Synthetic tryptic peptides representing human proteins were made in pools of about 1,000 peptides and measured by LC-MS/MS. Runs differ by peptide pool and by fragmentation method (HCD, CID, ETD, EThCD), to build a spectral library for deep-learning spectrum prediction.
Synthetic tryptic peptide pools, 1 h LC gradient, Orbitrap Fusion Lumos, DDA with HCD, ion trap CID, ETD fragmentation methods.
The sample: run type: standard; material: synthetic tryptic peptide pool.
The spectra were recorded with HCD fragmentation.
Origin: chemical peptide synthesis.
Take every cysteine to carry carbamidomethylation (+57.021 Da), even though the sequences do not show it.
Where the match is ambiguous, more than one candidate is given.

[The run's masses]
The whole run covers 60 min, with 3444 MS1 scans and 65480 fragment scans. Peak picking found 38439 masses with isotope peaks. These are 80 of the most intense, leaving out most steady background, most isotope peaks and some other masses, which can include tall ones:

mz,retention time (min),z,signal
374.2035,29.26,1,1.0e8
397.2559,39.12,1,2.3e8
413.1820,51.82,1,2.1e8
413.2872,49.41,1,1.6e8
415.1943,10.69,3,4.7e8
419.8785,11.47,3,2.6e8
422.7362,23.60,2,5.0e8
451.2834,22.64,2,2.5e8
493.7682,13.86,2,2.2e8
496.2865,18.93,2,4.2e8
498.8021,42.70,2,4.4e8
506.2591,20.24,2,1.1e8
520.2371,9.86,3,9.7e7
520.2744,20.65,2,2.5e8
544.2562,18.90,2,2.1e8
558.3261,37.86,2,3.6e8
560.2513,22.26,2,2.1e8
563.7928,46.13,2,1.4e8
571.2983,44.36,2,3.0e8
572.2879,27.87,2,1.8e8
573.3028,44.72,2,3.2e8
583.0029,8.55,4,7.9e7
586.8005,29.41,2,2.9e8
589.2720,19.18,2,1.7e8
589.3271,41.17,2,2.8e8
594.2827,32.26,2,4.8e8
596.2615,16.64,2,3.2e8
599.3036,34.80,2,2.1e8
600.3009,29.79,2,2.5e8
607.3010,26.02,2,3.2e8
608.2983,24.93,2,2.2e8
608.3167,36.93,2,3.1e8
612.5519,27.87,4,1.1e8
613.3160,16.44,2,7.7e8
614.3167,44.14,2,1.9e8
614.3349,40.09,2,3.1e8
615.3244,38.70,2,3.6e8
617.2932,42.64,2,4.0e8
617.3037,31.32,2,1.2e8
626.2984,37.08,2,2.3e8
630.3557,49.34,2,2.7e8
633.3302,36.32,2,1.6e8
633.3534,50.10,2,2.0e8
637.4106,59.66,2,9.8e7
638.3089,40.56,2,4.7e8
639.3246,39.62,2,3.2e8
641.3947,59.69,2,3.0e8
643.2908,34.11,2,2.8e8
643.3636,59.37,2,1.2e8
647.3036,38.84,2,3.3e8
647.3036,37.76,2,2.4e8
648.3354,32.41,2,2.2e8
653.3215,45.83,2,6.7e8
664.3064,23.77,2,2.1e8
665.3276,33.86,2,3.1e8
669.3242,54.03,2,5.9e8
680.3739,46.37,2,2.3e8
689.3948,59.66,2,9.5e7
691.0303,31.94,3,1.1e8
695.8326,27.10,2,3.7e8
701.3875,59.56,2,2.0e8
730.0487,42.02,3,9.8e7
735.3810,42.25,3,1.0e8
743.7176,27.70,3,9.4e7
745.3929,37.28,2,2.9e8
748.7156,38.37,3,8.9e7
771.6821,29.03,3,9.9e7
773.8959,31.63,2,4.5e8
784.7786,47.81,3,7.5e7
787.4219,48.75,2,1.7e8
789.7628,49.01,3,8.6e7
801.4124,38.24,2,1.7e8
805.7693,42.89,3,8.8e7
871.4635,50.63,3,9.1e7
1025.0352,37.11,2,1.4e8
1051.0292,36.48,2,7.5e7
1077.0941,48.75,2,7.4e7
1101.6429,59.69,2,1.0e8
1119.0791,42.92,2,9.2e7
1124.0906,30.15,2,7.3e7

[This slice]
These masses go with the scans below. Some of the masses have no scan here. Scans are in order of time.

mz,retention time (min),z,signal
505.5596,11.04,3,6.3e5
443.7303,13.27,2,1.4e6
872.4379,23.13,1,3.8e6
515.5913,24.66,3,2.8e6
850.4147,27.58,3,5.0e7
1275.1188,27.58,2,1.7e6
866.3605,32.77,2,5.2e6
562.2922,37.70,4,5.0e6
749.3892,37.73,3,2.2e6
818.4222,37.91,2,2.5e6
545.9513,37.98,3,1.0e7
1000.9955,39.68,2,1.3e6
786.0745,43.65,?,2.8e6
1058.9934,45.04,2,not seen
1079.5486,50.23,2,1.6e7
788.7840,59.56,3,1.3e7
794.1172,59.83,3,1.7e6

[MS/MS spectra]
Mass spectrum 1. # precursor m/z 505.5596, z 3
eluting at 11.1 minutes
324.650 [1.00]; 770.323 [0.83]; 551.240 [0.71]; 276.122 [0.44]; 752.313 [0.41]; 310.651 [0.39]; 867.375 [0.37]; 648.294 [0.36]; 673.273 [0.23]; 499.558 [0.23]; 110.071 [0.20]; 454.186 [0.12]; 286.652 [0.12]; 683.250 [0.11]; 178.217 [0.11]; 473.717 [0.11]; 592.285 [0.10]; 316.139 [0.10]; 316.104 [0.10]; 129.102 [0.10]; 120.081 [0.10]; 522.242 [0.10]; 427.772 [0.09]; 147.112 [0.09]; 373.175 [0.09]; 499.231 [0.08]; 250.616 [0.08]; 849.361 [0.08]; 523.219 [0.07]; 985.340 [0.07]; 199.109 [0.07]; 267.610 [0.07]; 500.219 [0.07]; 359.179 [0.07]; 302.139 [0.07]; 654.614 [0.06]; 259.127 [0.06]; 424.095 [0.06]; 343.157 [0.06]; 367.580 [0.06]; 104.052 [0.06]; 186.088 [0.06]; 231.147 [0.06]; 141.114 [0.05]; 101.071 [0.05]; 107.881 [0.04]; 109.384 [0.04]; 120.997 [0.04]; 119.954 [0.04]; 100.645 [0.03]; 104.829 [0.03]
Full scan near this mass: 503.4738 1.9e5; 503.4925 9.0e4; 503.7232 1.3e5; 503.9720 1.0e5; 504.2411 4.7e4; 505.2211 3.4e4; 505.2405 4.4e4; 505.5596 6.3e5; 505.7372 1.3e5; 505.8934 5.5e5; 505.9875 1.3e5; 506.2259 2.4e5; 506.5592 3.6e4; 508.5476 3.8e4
Fragment assignments:
316.104  y2 +HC
673.273  y5 +TQQ
770.323  y6 +P
867.375  y7 +P
454.186  b4
551.240  b5 +P
276.122  b5^2
648.294  b6 +P
324.650  b6^2
373.175  b7^2 +P
752.313  y6-H2O
849.361  y7-H2O
473.717  y8-H2O^2
522.242  y9-H2O^2
267.610  b5-NH3^2
316.139  b6-NH3^2
499.558  precursor-H2O^3
199.109  internal-PT
592.285  internal-PTQQH
101.071  Imm-Q
104.052  Imm-M
110.071  Imm-H
Putative peptide: MGHQPPPPTQQHC
Certainty: 0.99

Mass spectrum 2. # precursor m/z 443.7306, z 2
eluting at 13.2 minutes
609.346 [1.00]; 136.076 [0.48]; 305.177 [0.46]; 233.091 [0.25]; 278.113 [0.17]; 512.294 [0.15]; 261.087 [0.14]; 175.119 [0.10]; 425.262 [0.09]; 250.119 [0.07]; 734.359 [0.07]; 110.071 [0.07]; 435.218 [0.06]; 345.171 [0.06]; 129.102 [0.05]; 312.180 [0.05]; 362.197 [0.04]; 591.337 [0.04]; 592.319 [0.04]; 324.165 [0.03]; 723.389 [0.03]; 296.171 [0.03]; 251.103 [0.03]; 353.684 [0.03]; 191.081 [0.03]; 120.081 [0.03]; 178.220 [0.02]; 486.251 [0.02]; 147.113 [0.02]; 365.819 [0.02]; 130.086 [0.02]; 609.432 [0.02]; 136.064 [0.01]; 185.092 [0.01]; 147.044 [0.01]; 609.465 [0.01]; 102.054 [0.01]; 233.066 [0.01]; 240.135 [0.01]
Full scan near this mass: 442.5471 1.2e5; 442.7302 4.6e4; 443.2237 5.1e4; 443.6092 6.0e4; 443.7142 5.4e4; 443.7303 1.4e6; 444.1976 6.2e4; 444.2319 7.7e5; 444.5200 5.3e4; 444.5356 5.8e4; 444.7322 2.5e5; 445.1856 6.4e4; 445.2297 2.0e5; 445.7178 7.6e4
Fragment assignments:
175.119  y1 +R
312.180  y2 +H
425.262  y3 +I
512.294  y4 +S
609.346  y5 +P
305.177  y5^2
723.389  y6 +N
362.197  y6^2
278.113  b2 +YN
591.337  y5-H2O
592.319  y5-NH3
296.171  y5-H2O^2
353.684  y6-NH3^2
261.087  b2-NH3
250.119  a2
435.218  precursor-NH3^2
185.092  internal-PS
110.071  Imm-H
136.076  Imm-Y
Putative peptide: YNPSIHR
Certainty: 0.99

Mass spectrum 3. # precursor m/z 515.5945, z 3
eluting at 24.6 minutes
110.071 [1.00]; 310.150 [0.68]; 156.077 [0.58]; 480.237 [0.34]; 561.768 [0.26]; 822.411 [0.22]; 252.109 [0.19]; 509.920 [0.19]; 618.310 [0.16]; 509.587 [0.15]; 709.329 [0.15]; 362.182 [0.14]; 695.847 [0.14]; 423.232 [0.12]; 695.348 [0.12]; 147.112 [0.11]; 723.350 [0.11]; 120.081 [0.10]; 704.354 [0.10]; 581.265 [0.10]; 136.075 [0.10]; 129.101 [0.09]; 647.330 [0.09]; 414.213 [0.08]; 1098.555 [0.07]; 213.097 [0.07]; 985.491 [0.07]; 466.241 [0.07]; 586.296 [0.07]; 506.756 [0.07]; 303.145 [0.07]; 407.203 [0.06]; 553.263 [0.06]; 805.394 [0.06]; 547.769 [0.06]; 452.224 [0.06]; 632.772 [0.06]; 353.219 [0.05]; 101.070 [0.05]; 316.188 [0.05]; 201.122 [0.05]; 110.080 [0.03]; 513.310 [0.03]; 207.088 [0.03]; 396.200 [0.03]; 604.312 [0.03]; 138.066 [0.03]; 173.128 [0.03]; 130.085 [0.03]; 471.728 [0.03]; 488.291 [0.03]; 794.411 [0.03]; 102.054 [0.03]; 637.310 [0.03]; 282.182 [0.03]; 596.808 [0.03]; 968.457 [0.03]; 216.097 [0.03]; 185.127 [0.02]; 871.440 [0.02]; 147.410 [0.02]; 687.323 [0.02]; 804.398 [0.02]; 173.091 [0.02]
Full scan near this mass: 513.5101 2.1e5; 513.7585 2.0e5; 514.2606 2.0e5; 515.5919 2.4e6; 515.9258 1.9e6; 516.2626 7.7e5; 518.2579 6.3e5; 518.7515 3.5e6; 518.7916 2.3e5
Fragment assignments:
156.077  y1 +H
213.097  y2 +G
310.150  y3 +P
423.232  y4 +I
586.296  y5 +Y
723.350  y6 +H
362.182  y6^2
596.808  y10^2
647.330  y11^2 +T
704.354  y12^2 +N
252.109  b2 +HN
452.224  b4 +TV
581.265  b5 +E
709.329  b6 +Q
822.411  b7 +L
480.237  b8^2 +H
561.768  b9^2 +Y
618.310  b10^2 +I
695.348  b12^2 +PG
138.066  y1-H2O
695.847  y12-NH3^2
804.398  b7-H2O
471.728  b8-NH3^2
553.263  a5
794.411  a7
509.587  precursor-H2O^3
509.920  precursor-NH3^3
173.128  internal-TV-CO
201.122  internal-TV
216.097  internal-NT
414.213  internal-LHY
101.070  Imm-Q
102.054  Imm-E
110.071  Imm-H
136.075  Imm-Y
Putative peptide: HNTVEQLHYIPGH
Certainty: 0.99

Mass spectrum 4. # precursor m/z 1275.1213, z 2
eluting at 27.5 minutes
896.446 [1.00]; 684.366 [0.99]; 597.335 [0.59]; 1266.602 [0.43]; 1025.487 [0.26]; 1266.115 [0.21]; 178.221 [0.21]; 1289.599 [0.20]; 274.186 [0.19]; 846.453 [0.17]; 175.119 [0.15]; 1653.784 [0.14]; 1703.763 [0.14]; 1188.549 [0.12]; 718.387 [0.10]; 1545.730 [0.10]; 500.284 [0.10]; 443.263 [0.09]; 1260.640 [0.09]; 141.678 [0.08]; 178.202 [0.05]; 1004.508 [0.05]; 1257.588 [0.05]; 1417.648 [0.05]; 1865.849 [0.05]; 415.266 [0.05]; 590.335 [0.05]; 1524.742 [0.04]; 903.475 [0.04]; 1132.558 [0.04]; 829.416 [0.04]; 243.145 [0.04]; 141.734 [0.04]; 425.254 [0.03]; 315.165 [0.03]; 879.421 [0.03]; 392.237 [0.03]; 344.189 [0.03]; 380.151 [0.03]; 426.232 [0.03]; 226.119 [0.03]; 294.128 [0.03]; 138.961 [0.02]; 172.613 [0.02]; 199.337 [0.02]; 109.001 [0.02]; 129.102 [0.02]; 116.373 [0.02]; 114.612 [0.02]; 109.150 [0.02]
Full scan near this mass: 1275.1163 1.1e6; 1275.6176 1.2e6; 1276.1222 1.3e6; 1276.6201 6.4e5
Fragment assignments:
175.119  y1 +R
274.186  y2 +V
500.284  y4 +PE
597.335  y5 +P
684.366  y6 +S
896.446  y8 +PD
1025.487  y9 +E
1188.549  y10 +Y
1289.599  y11 +T
1417.648  y12 +Q
1545.730  y13 +Q
1703.763  y15 +GT
243.145  b2 +KN
344.189  b3 +T
443.263  b4 +V
590.335  b5 +F
718.387  b6 +Q
846.453  b7 +Q
903.475  b8 +G
1004.508  b9 +T
1132.558  b10 +Q
1260.640  b11 +Q
1524.742  b13 +TY
1653.784  b14 +E
1865.849  b16 +PD
879.421  y8-NH3
226.119  b2-NH3
425.254  b4-H2O
426.232  b4-NH3
829.416  b7-NH3
415.266  a4
1266.115  precursor-H2O^2
1266.602  precursor-NH3^2
315.165  internal-NTV
Putative peptide: KNTVFQQGTQQTYEPDSPPEVR
Certainty: 0.99

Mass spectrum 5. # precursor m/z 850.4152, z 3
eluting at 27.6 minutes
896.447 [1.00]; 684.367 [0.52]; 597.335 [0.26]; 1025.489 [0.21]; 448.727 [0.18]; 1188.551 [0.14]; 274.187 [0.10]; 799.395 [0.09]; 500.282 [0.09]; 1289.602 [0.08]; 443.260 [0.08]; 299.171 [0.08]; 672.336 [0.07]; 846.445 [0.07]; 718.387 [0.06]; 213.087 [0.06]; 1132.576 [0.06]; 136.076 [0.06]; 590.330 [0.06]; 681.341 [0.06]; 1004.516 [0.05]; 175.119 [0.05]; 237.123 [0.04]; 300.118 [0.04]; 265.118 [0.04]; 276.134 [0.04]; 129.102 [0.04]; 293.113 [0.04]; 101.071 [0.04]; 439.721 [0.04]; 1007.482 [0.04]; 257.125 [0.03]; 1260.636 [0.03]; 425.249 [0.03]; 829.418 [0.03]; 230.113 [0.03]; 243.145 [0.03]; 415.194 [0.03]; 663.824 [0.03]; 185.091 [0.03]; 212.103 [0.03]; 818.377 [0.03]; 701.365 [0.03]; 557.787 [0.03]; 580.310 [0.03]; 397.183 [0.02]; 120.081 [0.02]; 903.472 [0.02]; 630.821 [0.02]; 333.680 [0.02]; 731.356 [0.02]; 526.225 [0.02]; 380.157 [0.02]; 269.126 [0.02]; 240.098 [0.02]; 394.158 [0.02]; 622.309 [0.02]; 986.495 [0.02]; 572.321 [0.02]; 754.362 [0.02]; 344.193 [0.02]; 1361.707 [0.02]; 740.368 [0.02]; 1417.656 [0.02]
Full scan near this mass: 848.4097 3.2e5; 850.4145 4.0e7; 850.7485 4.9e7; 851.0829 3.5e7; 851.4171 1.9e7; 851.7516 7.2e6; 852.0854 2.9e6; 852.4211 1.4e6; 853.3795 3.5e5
The same neutral mass as scan 4, at another charge and at about the same time. Recurring here: scan 4's y4, y5, y6, y8, y9, y10, y11 and y12.
Fragment assignments:
175.119  y1 +R
274.187  y2 +V
500.282  y4 +PE
597.335  y5 +P
299.171  y5^2
684.367  y6 +S
799.395  y7 +D
896.447  y8 +P
448.727  y8^2
1025.489  y9 +E
1188.551  y10 +Y
1289.602  y11 +T
1417.656  y12 +Q
243.145  b2 +KN
344.193  b3 +T
443.260  b4 +V
590.330  b5 +F
718.387  b6 +Q
846.445  b7 +Q
903.472  b8 +G
1004.516  b9 +T
1132.576  b10 +Q
1260.636  b11 +Q
630.821  b11^2
681.341  b12^2 +T
580.310  y5-NH3
333.680  y6-H2O^2
439.721  y8-H2O^2
1007.482  y9-H2O
425.249  b4-H2O
572.321  b5-H2O
701.365  b6-NH3
829.418  b7-NH3
557.787  b10-H2O^2
622.309  b11-NH3^2
672.336  b12-H2O^2
754.362  b13-NH3^2
185.091  internal-SP
212.103  internal-TQ-H2O
213.087  internal-PD
230.113  internal-TQ
237.123  internal-TY-CO
257.125  internal-QQ
265.118  internal-TY
276.134  internal-FQ
293.113  internal-YE
300.118  internal-PDS
394.158  internal-TYE
415.194  internal-QQGT
101.071  Imm-Q
120.081  Imm-F
136.076  Imm-Y
Putative peptide: KNTVFQQGTQQTYEPDSPPEVR
Certainty: 0.99

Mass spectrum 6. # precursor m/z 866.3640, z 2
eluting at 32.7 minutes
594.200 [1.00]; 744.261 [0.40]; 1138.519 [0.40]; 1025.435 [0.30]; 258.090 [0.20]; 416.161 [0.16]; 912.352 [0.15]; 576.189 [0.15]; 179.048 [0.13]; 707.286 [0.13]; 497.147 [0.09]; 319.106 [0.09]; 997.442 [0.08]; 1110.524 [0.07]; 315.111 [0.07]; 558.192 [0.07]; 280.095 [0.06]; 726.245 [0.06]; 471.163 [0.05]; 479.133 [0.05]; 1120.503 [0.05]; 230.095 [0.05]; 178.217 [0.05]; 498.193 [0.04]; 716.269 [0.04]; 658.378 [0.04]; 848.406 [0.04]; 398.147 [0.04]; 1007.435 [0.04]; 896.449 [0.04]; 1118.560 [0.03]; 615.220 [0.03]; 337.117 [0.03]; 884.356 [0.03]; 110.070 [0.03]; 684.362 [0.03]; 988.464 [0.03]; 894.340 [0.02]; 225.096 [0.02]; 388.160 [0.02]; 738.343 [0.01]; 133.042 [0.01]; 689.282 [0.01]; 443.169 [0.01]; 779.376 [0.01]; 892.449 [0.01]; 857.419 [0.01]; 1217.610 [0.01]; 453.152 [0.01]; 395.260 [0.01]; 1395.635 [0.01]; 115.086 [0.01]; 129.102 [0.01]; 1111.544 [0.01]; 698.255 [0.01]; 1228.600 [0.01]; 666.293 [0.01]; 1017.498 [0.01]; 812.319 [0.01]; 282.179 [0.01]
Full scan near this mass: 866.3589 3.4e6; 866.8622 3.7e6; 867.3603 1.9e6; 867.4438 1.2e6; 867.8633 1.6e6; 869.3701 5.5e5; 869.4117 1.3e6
Fragment assignments:
179.048  y1 +C
280.095  y2 +T
337.117  y3 +G
497.147  y4 +C
594.200  y5 +P
707.286  y6 +L
988.464  y9 +PAL
471.163  b4
558.192  b5 +S
615.220  b6 +G
744.261  b7 +E
912.352  b9 +PA
1025.435  b10 +L
1138.519  b11 +L
319.106  y3-H2O
479.133  y4-H2O
576.189  y5-H2O
689.282  y6-H2O
453.152  b4-H2O
726.245  b7-H2O
894.340  b9-H2O
1007.435  b10-H2O
1120.503  b11-H2O
443.169  a4
716.269  a7
884.356  a9
997.442  a10
1110.524  a11
225.096  internal-SH
230.095  internal-PC-CO
258.090  internal-PC
282.179  internal-PAL
315.111  internal-PCG
395.260  internal-PALL
416.161  internal-PCGT
110.070  Imm-H
133.042  Imm-C(cam)
1111.544  a11 13C
Putative peptide: MDSHSGEPALLPCGTC
Certainty: 0.99

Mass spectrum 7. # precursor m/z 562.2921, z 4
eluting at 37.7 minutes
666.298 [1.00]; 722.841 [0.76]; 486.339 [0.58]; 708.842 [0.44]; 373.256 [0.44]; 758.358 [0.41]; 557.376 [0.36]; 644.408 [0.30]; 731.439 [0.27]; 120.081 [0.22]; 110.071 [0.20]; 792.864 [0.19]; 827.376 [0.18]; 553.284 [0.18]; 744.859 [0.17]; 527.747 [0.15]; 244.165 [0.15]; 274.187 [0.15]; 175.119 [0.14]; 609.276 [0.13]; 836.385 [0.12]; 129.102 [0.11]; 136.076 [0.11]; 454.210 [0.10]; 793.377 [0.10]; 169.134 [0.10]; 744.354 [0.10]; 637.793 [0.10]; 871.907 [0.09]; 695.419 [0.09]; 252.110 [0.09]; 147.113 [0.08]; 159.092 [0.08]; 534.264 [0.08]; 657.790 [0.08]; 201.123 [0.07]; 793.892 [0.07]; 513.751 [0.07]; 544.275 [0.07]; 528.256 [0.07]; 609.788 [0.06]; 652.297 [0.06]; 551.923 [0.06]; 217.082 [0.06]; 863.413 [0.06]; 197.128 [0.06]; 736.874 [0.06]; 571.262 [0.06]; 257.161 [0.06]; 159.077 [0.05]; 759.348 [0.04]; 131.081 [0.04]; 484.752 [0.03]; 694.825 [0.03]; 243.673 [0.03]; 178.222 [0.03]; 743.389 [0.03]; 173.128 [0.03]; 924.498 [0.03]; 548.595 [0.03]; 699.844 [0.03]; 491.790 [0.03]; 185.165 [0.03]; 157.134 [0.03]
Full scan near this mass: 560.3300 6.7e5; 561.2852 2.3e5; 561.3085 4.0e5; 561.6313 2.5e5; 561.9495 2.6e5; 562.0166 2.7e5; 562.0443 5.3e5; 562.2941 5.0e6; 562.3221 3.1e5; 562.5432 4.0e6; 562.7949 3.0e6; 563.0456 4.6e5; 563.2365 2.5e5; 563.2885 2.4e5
Fragment assignments:
175.119  y1 +R
274.187  y2 +V
373.256  y3 +V
486.339  y4 +L
243.673  y4^2
557.376  y5 +A
644.408  y6 +S
731.439  y7 +S
252.110  b2 +HN
528.256  b4 +YL
454.210  b7^2 +QNH
527.747  b8^2 +F
609.276  b9^2 +Y
637.793  b10^2 +G
666.298  b11^2 +G
722.841  b12^2 +L
758.358  b13^2 +A
257.161  y2-NH3
657.790  b11-NH3^2
792.864  b14-H2O^2
836.385  b15-H2O^2
871.907  b16-H2O^2
131.081  internal-AS-CO
159.077  internal-AS
110.071  Imm-H
120.081  Imm-F
136.076  Imm-Y
609.788  b9^2 13C
793.377  b14-H2O^2 13C
Putative peptide: HNYLQNHFYGGLASSALVVR
Certainty: 0.99

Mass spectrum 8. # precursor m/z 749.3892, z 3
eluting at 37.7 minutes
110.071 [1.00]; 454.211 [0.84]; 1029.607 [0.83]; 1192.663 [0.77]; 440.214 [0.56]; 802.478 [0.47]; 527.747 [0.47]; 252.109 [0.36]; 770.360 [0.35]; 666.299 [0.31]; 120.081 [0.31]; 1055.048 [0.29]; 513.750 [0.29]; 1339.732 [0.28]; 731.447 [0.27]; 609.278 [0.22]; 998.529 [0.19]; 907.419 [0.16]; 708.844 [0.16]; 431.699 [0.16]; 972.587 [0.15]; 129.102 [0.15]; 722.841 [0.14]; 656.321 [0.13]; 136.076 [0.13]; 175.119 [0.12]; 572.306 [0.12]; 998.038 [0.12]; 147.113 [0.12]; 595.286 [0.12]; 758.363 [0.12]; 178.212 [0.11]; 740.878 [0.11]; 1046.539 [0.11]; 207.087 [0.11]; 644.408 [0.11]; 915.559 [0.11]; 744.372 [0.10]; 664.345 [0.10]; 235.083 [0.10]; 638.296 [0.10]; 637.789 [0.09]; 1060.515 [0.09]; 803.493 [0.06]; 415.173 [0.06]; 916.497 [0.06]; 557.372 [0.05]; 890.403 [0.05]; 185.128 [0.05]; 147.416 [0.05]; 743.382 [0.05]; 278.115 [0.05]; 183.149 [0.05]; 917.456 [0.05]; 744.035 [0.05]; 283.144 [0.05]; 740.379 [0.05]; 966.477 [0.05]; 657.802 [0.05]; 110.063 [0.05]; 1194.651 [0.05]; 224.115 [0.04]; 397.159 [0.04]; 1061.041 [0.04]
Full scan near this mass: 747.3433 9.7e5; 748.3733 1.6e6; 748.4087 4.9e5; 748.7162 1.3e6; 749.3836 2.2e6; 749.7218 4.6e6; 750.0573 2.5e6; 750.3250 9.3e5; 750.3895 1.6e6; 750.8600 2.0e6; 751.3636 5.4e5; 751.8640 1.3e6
The same neutral mass as scan 7, in a different charge state and at about the same time. Recurring here: scan 7's b10^2, b11^2, b12^2, b13^2, y1, y5, y6 and y7.
Fragment assignments:
175.119  y1 +R
557.372  y5
644.408  y6 +S
731.447  y7 +S
802.478  y8 +A
915.559  y9 +L
972.587  y10 +G
1029.607  y11 +G
1192.663  y12 +Y
1339.732  y13 +F
916.497  y17^2
998.038  y18^2 +Y
1055.048  y19^2 +N
252.109  b2 +HN
415.173  b3 +Y
656.321  b5 +LQ
770.360  b6 +N
907.419  b7 +H
454.211  b7^2
527.747  b8^2 +F
609.278  b9^2 +Y
637.789  b10^2 +G
666.299  b11^2 +G
722.841  b12^2 +L
758.363  b13^2 +A
1046.539  y19-NH3^2
235.083  b2-NH3
397.159  b3-H2O
638.296  b5-H2O
890.403  b7-NH3
224.115  a2
743.382  precursor-H2O^3
185.128  internal-LA
278.115  internal-NY
110.071  Imm-H
120.081  Imm-F
136.076  Imm-Y
803.493  y8 13C
998.529  y18^2 13C
Putative peptide: HNYLQNHFYGGLASSALVVR
Certainty: 0.99

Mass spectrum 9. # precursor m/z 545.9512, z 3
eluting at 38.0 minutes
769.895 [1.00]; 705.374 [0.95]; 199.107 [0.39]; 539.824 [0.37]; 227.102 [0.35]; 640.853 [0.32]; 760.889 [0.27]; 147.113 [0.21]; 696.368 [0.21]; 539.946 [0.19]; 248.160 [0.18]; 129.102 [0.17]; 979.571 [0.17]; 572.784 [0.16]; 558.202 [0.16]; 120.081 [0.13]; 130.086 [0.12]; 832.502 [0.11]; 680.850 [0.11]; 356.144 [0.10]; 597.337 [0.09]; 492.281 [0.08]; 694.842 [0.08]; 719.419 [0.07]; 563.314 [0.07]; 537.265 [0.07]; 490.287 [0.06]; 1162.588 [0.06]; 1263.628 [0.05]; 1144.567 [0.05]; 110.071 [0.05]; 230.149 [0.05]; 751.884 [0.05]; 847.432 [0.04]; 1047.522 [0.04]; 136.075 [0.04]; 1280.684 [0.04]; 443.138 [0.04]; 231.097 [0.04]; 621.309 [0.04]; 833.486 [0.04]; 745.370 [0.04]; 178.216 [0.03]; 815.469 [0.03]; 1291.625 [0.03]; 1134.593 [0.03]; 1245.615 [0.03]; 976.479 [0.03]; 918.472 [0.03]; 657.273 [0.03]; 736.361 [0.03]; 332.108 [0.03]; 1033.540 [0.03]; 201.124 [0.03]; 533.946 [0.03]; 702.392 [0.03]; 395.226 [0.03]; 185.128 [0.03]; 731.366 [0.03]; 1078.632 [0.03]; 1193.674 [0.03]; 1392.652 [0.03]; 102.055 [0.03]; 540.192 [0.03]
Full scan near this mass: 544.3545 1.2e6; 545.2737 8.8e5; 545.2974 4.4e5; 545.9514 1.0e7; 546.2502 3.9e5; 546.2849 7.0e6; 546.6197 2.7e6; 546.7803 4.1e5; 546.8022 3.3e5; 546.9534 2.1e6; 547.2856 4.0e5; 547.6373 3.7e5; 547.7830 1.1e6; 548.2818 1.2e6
Fragment assignments:
147.113  y1 +K
248.160  y2 +T
395.226  y3 +F
492.281  y4 +P
563.314  y5 +A
719.419  y6 +R
832.502  y7 +L
979.571  y8 +F
490.287  y8^2
1078.632  y9 +V
539.824  y9^2
1193.674  y10 +D
597.337  y10^2
1280.684  y11 +S
640.853  y11^2
705.374  y12^2 +E
769.895  y13^2 +E
227.102  b2 +PE
356.144  b3 +E
558.202  b5 +SD
657.273  b6 +V
537.265  b9^2 +FLR
1144.567  b10 +A
572.784  b10^2
621.309  b11^2 +P
694.842  b12^2 +F
745.370  b13^2 +T
129.102  y1-H2O
130.086  y1-NH3
230.149  y2-H2O
702.392  y6-NH3
815.469  y7-NH3
696.368  y12-H2O^2
760.889  y13-H2O^2
540.192  b5-H2O
736.361  b13-H2O^2
199.107  a2
539.946  precursor-H2O^3
332.108  internal-ESD
102.055  Imm-E
120.081  Imm-F
Putative peptide: PEESDVFLRAPFTK
Certainty: 0.99

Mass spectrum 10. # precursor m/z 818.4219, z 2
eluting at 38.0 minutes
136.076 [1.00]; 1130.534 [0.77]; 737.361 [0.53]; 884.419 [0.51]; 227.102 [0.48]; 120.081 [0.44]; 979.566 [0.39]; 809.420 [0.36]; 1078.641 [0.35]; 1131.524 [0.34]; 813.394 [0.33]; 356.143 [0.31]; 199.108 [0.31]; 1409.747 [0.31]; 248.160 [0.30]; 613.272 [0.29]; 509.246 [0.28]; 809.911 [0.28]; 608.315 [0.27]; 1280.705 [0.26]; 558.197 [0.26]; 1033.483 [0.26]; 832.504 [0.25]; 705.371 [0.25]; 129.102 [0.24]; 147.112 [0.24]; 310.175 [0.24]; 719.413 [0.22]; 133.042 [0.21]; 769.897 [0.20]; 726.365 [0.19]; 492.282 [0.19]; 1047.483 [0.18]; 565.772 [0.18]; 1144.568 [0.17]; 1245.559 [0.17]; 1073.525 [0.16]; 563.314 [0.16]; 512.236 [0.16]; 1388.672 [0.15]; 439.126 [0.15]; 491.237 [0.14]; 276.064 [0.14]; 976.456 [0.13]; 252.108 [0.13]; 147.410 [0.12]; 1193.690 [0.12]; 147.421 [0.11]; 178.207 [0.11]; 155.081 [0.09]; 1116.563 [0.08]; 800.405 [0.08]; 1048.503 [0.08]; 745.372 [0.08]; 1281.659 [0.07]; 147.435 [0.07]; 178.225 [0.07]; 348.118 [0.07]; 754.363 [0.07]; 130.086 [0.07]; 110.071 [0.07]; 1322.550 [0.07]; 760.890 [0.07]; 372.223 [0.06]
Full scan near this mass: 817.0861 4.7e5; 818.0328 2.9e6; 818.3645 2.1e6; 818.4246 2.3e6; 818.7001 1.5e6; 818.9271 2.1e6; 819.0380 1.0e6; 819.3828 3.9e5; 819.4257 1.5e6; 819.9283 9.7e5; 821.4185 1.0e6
The same neutral mass as scan 9, in a different charge state and at about the same time. The peaks in common include scan 9's y6, y7, y8, y9, y10, y11, y12^2 and y13^2.
Fragment assignments:
147.112  y1 +K
248.160  y2 +T
492.282  y4 +PF
563.314  y5 +A
719.413  y6 +R
832.504  y7 +L
979.566  y8 +F
1078.641  y9 +V
1193.690  y10 +D
1280.705  y11 +S
1409.747  y12 +E
705.371  y12^2
769.897  y13^2 +E
227.102  b2 +PE
356.143  b3 +E
558.197  b5 +SD
1073.525  b9
1144.568  b10 +A
1388.672  b12 +PF
745.372  b13^2 +T
129.102  y1-H2O
130.086  y1-NH3
760.890  y13-H2O^2
199.108  a2
1116.563  a10
809.420  precursor-H2O^2
809.911  precursor-NH3^2
120.081  Imm-F
Putative peptide: PEESDVFLRAPFTK
Certainty: 0.99

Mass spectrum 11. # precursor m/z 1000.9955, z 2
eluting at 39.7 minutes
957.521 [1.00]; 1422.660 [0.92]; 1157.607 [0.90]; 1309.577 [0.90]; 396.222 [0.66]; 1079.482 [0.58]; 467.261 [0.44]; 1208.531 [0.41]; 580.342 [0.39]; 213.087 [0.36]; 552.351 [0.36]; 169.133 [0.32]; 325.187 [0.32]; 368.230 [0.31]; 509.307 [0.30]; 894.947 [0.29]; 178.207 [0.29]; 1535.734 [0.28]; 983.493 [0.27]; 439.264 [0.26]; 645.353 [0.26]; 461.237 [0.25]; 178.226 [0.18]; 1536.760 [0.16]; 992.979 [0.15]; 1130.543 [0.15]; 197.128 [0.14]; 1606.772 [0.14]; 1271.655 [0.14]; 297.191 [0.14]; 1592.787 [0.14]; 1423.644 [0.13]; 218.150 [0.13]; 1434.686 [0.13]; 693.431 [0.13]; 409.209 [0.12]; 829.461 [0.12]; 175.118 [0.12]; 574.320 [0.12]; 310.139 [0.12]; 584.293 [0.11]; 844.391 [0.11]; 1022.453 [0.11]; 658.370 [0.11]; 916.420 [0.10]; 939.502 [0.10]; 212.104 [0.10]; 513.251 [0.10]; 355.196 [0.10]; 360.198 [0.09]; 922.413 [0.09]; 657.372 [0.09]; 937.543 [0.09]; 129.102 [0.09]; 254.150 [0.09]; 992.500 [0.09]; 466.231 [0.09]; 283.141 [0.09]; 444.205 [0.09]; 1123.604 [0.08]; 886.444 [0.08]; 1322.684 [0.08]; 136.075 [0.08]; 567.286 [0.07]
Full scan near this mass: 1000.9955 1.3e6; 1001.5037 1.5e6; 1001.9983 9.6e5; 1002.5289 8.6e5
Fragment assignments:
218.150  y2 +AK
461.237  y4 +NE
574.320  y5 +L
645.353  y6 +A
829.461  y8 +AL
1157.607  y11 +PAC
1271.655  y12 +N
1434.686  y13 +Y
1535.734  y14 +T
1592.787  y15 +G
894.947  y17^2 +PV
213.087  b2 +PD
310.139  b3 +P
409.209  b4 +V
466.231  b5 +G
567.286  b6 +T
844.391  b8 +YN
129.102  y1-H2O
444.205  y4-NH3
886.444  y17-NH3^2
992.500  precursor-NH3^2
254.150  internal-PVG
283.141  internal-NPA
355.196  internal-PVGT
513.251  internal-PACAL
584.293  internal-PACALA
136.075  Imm-Y
1536.760  y14 13C
Putative peptide: PDPVGTYNPACALALNEAK
Certainty: 0.99

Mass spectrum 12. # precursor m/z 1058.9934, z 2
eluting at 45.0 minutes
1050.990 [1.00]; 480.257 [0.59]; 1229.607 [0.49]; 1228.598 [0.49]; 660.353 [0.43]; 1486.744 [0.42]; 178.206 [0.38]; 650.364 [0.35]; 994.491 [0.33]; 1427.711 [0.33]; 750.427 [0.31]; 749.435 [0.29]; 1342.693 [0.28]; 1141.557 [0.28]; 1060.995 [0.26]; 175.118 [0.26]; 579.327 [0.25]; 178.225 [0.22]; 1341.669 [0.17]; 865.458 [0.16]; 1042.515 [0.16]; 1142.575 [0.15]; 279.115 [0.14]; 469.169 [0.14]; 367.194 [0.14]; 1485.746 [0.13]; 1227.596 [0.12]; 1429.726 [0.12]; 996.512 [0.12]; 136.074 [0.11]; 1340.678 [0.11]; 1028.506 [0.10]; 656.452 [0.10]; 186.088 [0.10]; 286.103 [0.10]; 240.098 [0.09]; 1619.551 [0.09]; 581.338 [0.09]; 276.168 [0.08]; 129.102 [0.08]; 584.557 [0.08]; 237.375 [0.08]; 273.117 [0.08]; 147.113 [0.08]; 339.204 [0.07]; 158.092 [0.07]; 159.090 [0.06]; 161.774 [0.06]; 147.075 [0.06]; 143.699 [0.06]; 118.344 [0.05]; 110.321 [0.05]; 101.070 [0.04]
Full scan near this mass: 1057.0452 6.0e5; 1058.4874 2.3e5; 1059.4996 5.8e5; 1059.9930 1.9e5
Fragment assignments:
175.118  y1 +R
276.168  y2 +T
480.257  y4 +GF
579.327  y5 +V
650.364  y6 +A
749.435  y7 +V
1227.596  y11
1340.678  y12 +L
1427.711  y13 +S
186.088  b2 +QG
273.117  b3 +S
101.070  a1
158.092  a2
1341.669  y12 13C
Putative peptide: QGSSSGEGSLSFEDVAVGFTR
Certainty: 0.99

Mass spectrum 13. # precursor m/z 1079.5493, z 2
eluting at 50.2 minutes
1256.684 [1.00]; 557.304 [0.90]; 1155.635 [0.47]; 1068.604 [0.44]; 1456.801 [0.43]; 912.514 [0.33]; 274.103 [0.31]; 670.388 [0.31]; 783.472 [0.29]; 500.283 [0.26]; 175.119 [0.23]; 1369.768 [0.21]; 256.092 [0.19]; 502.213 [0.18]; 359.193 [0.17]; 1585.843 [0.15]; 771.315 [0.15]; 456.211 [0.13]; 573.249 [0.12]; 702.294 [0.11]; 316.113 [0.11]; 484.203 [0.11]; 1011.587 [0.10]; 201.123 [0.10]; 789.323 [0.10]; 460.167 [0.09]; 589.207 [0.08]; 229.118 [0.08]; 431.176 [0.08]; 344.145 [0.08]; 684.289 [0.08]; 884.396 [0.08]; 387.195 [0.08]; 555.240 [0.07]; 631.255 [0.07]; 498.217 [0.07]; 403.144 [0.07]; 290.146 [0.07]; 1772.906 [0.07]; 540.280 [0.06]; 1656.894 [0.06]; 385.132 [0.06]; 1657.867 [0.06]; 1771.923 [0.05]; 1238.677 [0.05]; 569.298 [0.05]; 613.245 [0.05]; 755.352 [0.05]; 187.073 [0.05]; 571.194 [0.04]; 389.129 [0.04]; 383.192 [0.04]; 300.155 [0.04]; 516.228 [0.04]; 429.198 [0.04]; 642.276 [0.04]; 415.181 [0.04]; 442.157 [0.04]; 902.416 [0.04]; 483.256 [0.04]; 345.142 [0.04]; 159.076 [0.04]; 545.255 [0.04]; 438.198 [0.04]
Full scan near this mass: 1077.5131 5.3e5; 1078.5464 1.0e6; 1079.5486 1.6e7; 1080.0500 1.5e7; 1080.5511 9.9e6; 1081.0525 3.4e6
Fragment assignments:
175.119  y1 +R
290.146  y2 +D
500.283  y4 +PL
557.304  y5 +G
670.388  y6 +L
783.472  y7 +L
912.514  y8 +E
1011.587  y9 +V
1068.604  y10 +G
1155.635  y11 +S
1256.684  y12 +T
1369.768  y13 +I
1456.801  y14 +S
1585.843  y15 +E
1656.894  y16 +A
159.076  b2 +AS
274.103  b3 +D
502.213  b5 +ID
573.249  b6 +A
702.294  b7 +E
789.323  b8 +S
902.416  b9 +I
483.256  y4-NH3
540.280  y5-NH3
1238.677  y12-H2O
256.092  b3-H2O
484.203  b5-H2O
555.240  b6-H2O
684.289  b7-H2O
771.315  b8-H2O
884.396  b9-H2O
545.255  a6
187.073  internal-DA
201.123  internal-SI
229.118  internal-DI
300.155  internal-IDA
316.113  internal-DAE
344.145  internal-DID
359.193  internal-ITSG
383.192  internal-GPLD
403.144  internal-DAES
415.181  internal-DIDA
429.198  internal-IDAE
431.176  internal-SDID
345.142  internal-DID 13C
Putative peptide: ASDIDAESITSGVELLGPLDR
Certainty: 0.99

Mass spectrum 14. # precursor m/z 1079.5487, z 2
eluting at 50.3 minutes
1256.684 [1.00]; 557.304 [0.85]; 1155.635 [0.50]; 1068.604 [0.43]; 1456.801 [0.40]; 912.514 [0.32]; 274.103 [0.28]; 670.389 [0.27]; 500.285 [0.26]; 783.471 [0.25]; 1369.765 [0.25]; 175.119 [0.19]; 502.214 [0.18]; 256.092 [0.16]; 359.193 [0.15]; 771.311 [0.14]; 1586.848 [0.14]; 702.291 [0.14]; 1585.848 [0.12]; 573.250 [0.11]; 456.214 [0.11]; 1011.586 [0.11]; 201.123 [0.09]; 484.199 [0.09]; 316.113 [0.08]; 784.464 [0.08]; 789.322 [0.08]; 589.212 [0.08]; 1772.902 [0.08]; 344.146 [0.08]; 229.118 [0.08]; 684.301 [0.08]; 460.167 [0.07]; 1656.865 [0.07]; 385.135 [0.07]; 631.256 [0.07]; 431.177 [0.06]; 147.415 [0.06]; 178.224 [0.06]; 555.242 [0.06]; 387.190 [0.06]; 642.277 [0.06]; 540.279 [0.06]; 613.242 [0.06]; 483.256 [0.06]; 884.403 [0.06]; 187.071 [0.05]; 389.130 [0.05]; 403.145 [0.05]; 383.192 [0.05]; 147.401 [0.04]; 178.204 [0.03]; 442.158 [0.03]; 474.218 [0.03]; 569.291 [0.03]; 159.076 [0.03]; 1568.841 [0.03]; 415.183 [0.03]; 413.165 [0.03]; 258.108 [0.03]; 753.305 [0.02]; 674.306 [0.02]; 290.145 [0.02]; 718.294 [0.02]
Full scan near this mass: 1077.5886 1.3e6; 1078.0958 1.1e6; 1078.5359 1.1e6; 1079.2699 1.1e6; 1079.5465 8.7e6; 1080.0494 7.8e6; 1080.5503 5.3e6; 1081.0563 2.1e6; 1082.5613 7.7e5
The same precursor as scan 13 and at about the same time. The peaks in common include scan 13's y9, y10, y11, y12, y13, y14, y15 and y16.
Fragment assignments:
175.119  y1 +R
290.145  y2 +D
500.285  y4 +PL
557.304  y5 +G
670.389  y6 +L
783.471  y7 +L
912.514  y8 +E
1011.586  y9 +V
1068.604  y10 +G
1155.635  y11 +S
1256.684  y12 +T
1369.765  y13 +I
1456.801  y14 +S
1585.848  y15 +E
1656.865  y16 +A
159.076  b2 +AS
274.103  b3 +D
387.190  b4 +I
502.214  b5 +D
573.250  b6 +A
702.291  b7 +E
789.322  b8 +S
483.256  y4-NH3
540.279  y5-NH3
256.092  b3-H2O
484.199  b5-H2O
555.242  b6-H2O
771.311  b8-H2O
884.403  b9-H2O
359.193  a4
474.218  a5
674.306  a7
187.071  internal-DA
201.123  internal-SI
229.118  internal-DI
316.113  internal-DAE
344.146  internal-DID
383.192  internal-GPLD
403.145  internal-DAES
415.183  internal-DIDA
431.177  internal-SDID
784.464  y7 13C
1586.848  y15 13C
Putative peptide: ASDIDAESITSGVELLGPLDR
Certainty: 0.99

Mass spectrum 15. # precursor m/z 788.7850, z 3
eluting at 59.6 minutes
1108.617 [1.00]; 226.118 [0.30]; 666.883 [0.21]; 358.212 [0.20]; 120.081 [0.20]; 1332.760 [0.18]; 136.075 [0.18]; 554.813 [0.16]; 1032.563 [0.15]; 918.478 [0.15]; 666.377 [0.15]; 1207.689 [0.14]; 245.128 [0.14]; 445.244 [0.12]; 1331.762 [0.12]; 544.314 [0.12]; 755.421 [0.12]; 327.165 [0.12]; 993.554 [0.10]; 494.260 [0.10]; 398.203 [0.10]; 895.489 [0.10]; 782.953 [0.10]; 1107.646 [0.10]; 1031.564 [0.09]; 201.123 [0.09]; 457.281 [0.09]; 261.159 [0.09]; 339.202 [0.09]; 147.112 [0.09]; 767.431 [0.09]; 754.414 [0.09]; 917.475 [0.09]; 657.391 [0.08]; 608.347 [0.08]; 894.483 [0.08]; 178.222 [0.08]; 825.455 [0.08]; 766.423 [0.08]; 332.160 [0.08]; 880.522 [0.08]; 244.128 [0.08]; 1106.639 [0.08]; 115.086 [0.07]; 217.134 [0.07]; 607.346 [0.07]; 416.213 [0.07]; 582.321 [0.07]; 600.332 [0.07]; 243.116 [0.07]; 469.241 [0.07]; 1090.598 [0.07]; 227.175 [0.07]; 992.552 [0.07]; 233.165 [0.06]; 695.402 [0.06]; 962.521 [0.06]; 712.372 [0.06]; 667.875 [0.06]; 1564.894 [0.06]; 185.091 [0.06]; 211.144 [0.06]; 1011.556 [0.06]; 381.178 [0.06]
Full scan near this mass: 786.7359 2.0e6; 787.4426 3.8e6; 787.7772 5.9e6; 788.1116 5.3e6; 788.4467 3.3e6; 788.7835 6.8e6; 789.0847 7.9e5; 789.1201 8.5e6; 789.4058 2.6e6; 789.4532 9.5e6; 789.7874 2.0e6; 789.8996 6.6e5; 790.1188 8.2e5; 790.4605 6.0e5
Fragment assignments:
147.112  y1 +K
767.431  y6
880.522  y7 +L
1011.556  y8 +M
1108.617  y9 +P
554.813  y9^2
1207.689  y10 +V
1564.894  y13 +PFL
782.953  y13^2
244.128  b3 +AAT
416.213  b5 +TA
600.332  b7 +AL
993.554  y8-H2O
1090.598  y9-H2O
226.118  b3-H2O
327.165  b4-H2O
398.203  b5-H2O
469.241  b6-H2O
582.321  b7-H2O
695.402  b8-H2O
115.086  a2
185.091  internal-SP
201.123  internal-LS
217.134  internal-PF-CO
227.175  internal-LL
233.165  internal-FL-CO
245.128  internal-PF
261.159  internal-FL
332.160  internal-SPF
358.212  internal-PFL
445.244  internal-LSPF
457.281  internal-PFLV
712.372  internal-PMLLEQ
120.081  Imm-F
Putative peptide: AATTAALLSPFLVPMLLEQIHK
Certainty: 0.90

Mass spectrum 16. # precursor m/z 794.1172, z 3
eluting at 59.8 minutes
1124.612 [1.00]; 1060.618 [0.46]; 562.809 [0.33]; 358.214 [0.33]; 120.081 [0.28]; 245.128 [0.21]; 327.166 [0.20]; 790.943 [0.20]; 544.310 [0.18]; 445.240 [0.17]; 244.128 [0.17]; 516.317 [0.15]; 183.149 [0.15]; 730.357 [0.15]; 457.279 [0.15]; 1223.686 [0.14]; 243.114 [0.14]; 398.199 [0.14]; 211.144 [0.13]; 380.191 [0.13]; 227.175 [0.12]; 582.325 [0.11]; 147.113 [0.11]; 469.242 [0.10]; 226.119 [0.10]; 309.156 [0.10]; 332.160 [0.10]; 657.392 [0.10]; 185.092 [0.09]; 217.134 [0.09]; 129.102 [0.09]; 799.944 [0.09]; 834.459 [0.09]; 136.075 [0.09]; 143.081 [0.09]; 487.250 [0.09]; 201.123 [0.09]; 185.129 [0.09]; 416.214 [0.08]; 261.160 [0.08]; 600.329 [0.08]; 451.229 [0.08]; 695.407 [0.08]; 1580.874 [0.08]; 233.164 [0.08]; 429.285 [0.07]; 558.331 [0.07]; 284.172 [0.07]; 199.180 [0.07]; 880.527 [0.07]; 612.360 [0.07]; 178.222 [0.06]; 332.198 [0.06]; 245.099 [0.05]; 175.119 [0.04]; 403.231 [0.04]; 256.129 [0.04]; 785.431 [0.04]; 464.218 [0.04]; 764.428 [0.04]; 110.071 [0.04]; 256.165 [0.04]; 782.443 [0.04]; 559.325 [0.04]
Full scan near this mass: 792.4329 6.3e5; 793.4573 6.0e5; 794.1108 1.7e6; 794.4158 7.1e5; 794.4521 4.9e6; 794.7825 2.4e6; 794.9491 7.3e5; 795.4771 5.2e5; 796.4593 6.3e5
Against scan 15, the neutral mass is about 16.00 Da heavier. Shared peaks include that scan's b3, b5, b7, y1 and y7. Shifted by that mass, divided by the ion's charge: scan 15's y9 to 1124.612, y9^2 to 562.809, y10 to 1223.686, y13 to 1580.874, y13^2 to 790.943.
Fragment assignments:
147.113  y1 +K
284.172  y2 +H
880.527  y7
1124.612  y9 +PM(ox)
562.809  y9^2
1223.686  y10 +V
1580.874  y13 +PFL
790.943  y13^2
834.459  y14^2 +S
143.081  b2 +AA
244.128  b3 +T
416.214  b5 +TA
487.250  b6 +A
600.329  b7 +L
129.102  y1-H2O
1060.618  y9-CH4SO
226.119  b3-H2O
327.166  b4-H2O
398.199  b5-H2O
469.242  b6-H2O
582.325  b7-H2O
695.407  b8-H2O
782.443  b9-H2O
185.092  internal-SP
185.129  internal-AL
199.180  internal-LL-CO
201.123  internal-LS
217.134  internal-PF-CO
227.175  internal-LL
233.164  internal-FL-CO
245.099  internal-PM(ox)
245.128  internal-PF
256.165  internal-AAL
261.160  internal-FL
332.160  internal-SPF
358.214  internal-PFL
445.240  internal-LSPF
457.279  internal-PFLV
110.071  Imm-H
120.081  Imm-F
Putative peptide: AATTAALLSPFLVPM(ox)LLEQIHK
Certainty: 0.99

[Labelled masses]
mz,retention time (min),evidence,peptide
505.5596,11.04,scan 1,MGHQPPPPTQQHC
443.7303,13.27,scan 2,YNPSIHR
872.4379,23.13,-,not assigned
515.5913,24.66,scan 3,HNTVEQLHYIPGH
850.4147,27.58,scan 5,KNTVFQQGTQQTYEPDSPPEVR
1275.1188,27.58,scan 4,KNTVFQQGTQQTYEPDSPPEVR
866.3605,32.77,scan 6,MDSHSGEPALLPCGTC
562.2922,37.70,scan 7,HNYLQNHFYGGLASSALVVR
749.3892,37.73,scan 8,HNYLQNHFYGGLASSALVVR
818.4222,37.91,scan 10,PEESDVFLRAPFTK
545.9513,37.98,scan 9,PEESDVFLRAPFTK
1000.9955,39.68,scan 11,PDPVGTYNPACALALNEAK
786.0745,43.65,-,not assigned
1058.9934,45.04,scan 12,QGSSSGEGSLSFEDVAVGFTR
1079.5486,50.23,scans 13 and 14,ASDIDAESITSGVELLGPLDR
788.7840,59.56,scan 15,AATTAALLSPFLVPMLLEQIHK
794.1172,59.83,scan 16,AATTAALLSPFLVPM(ox)LLEQIHK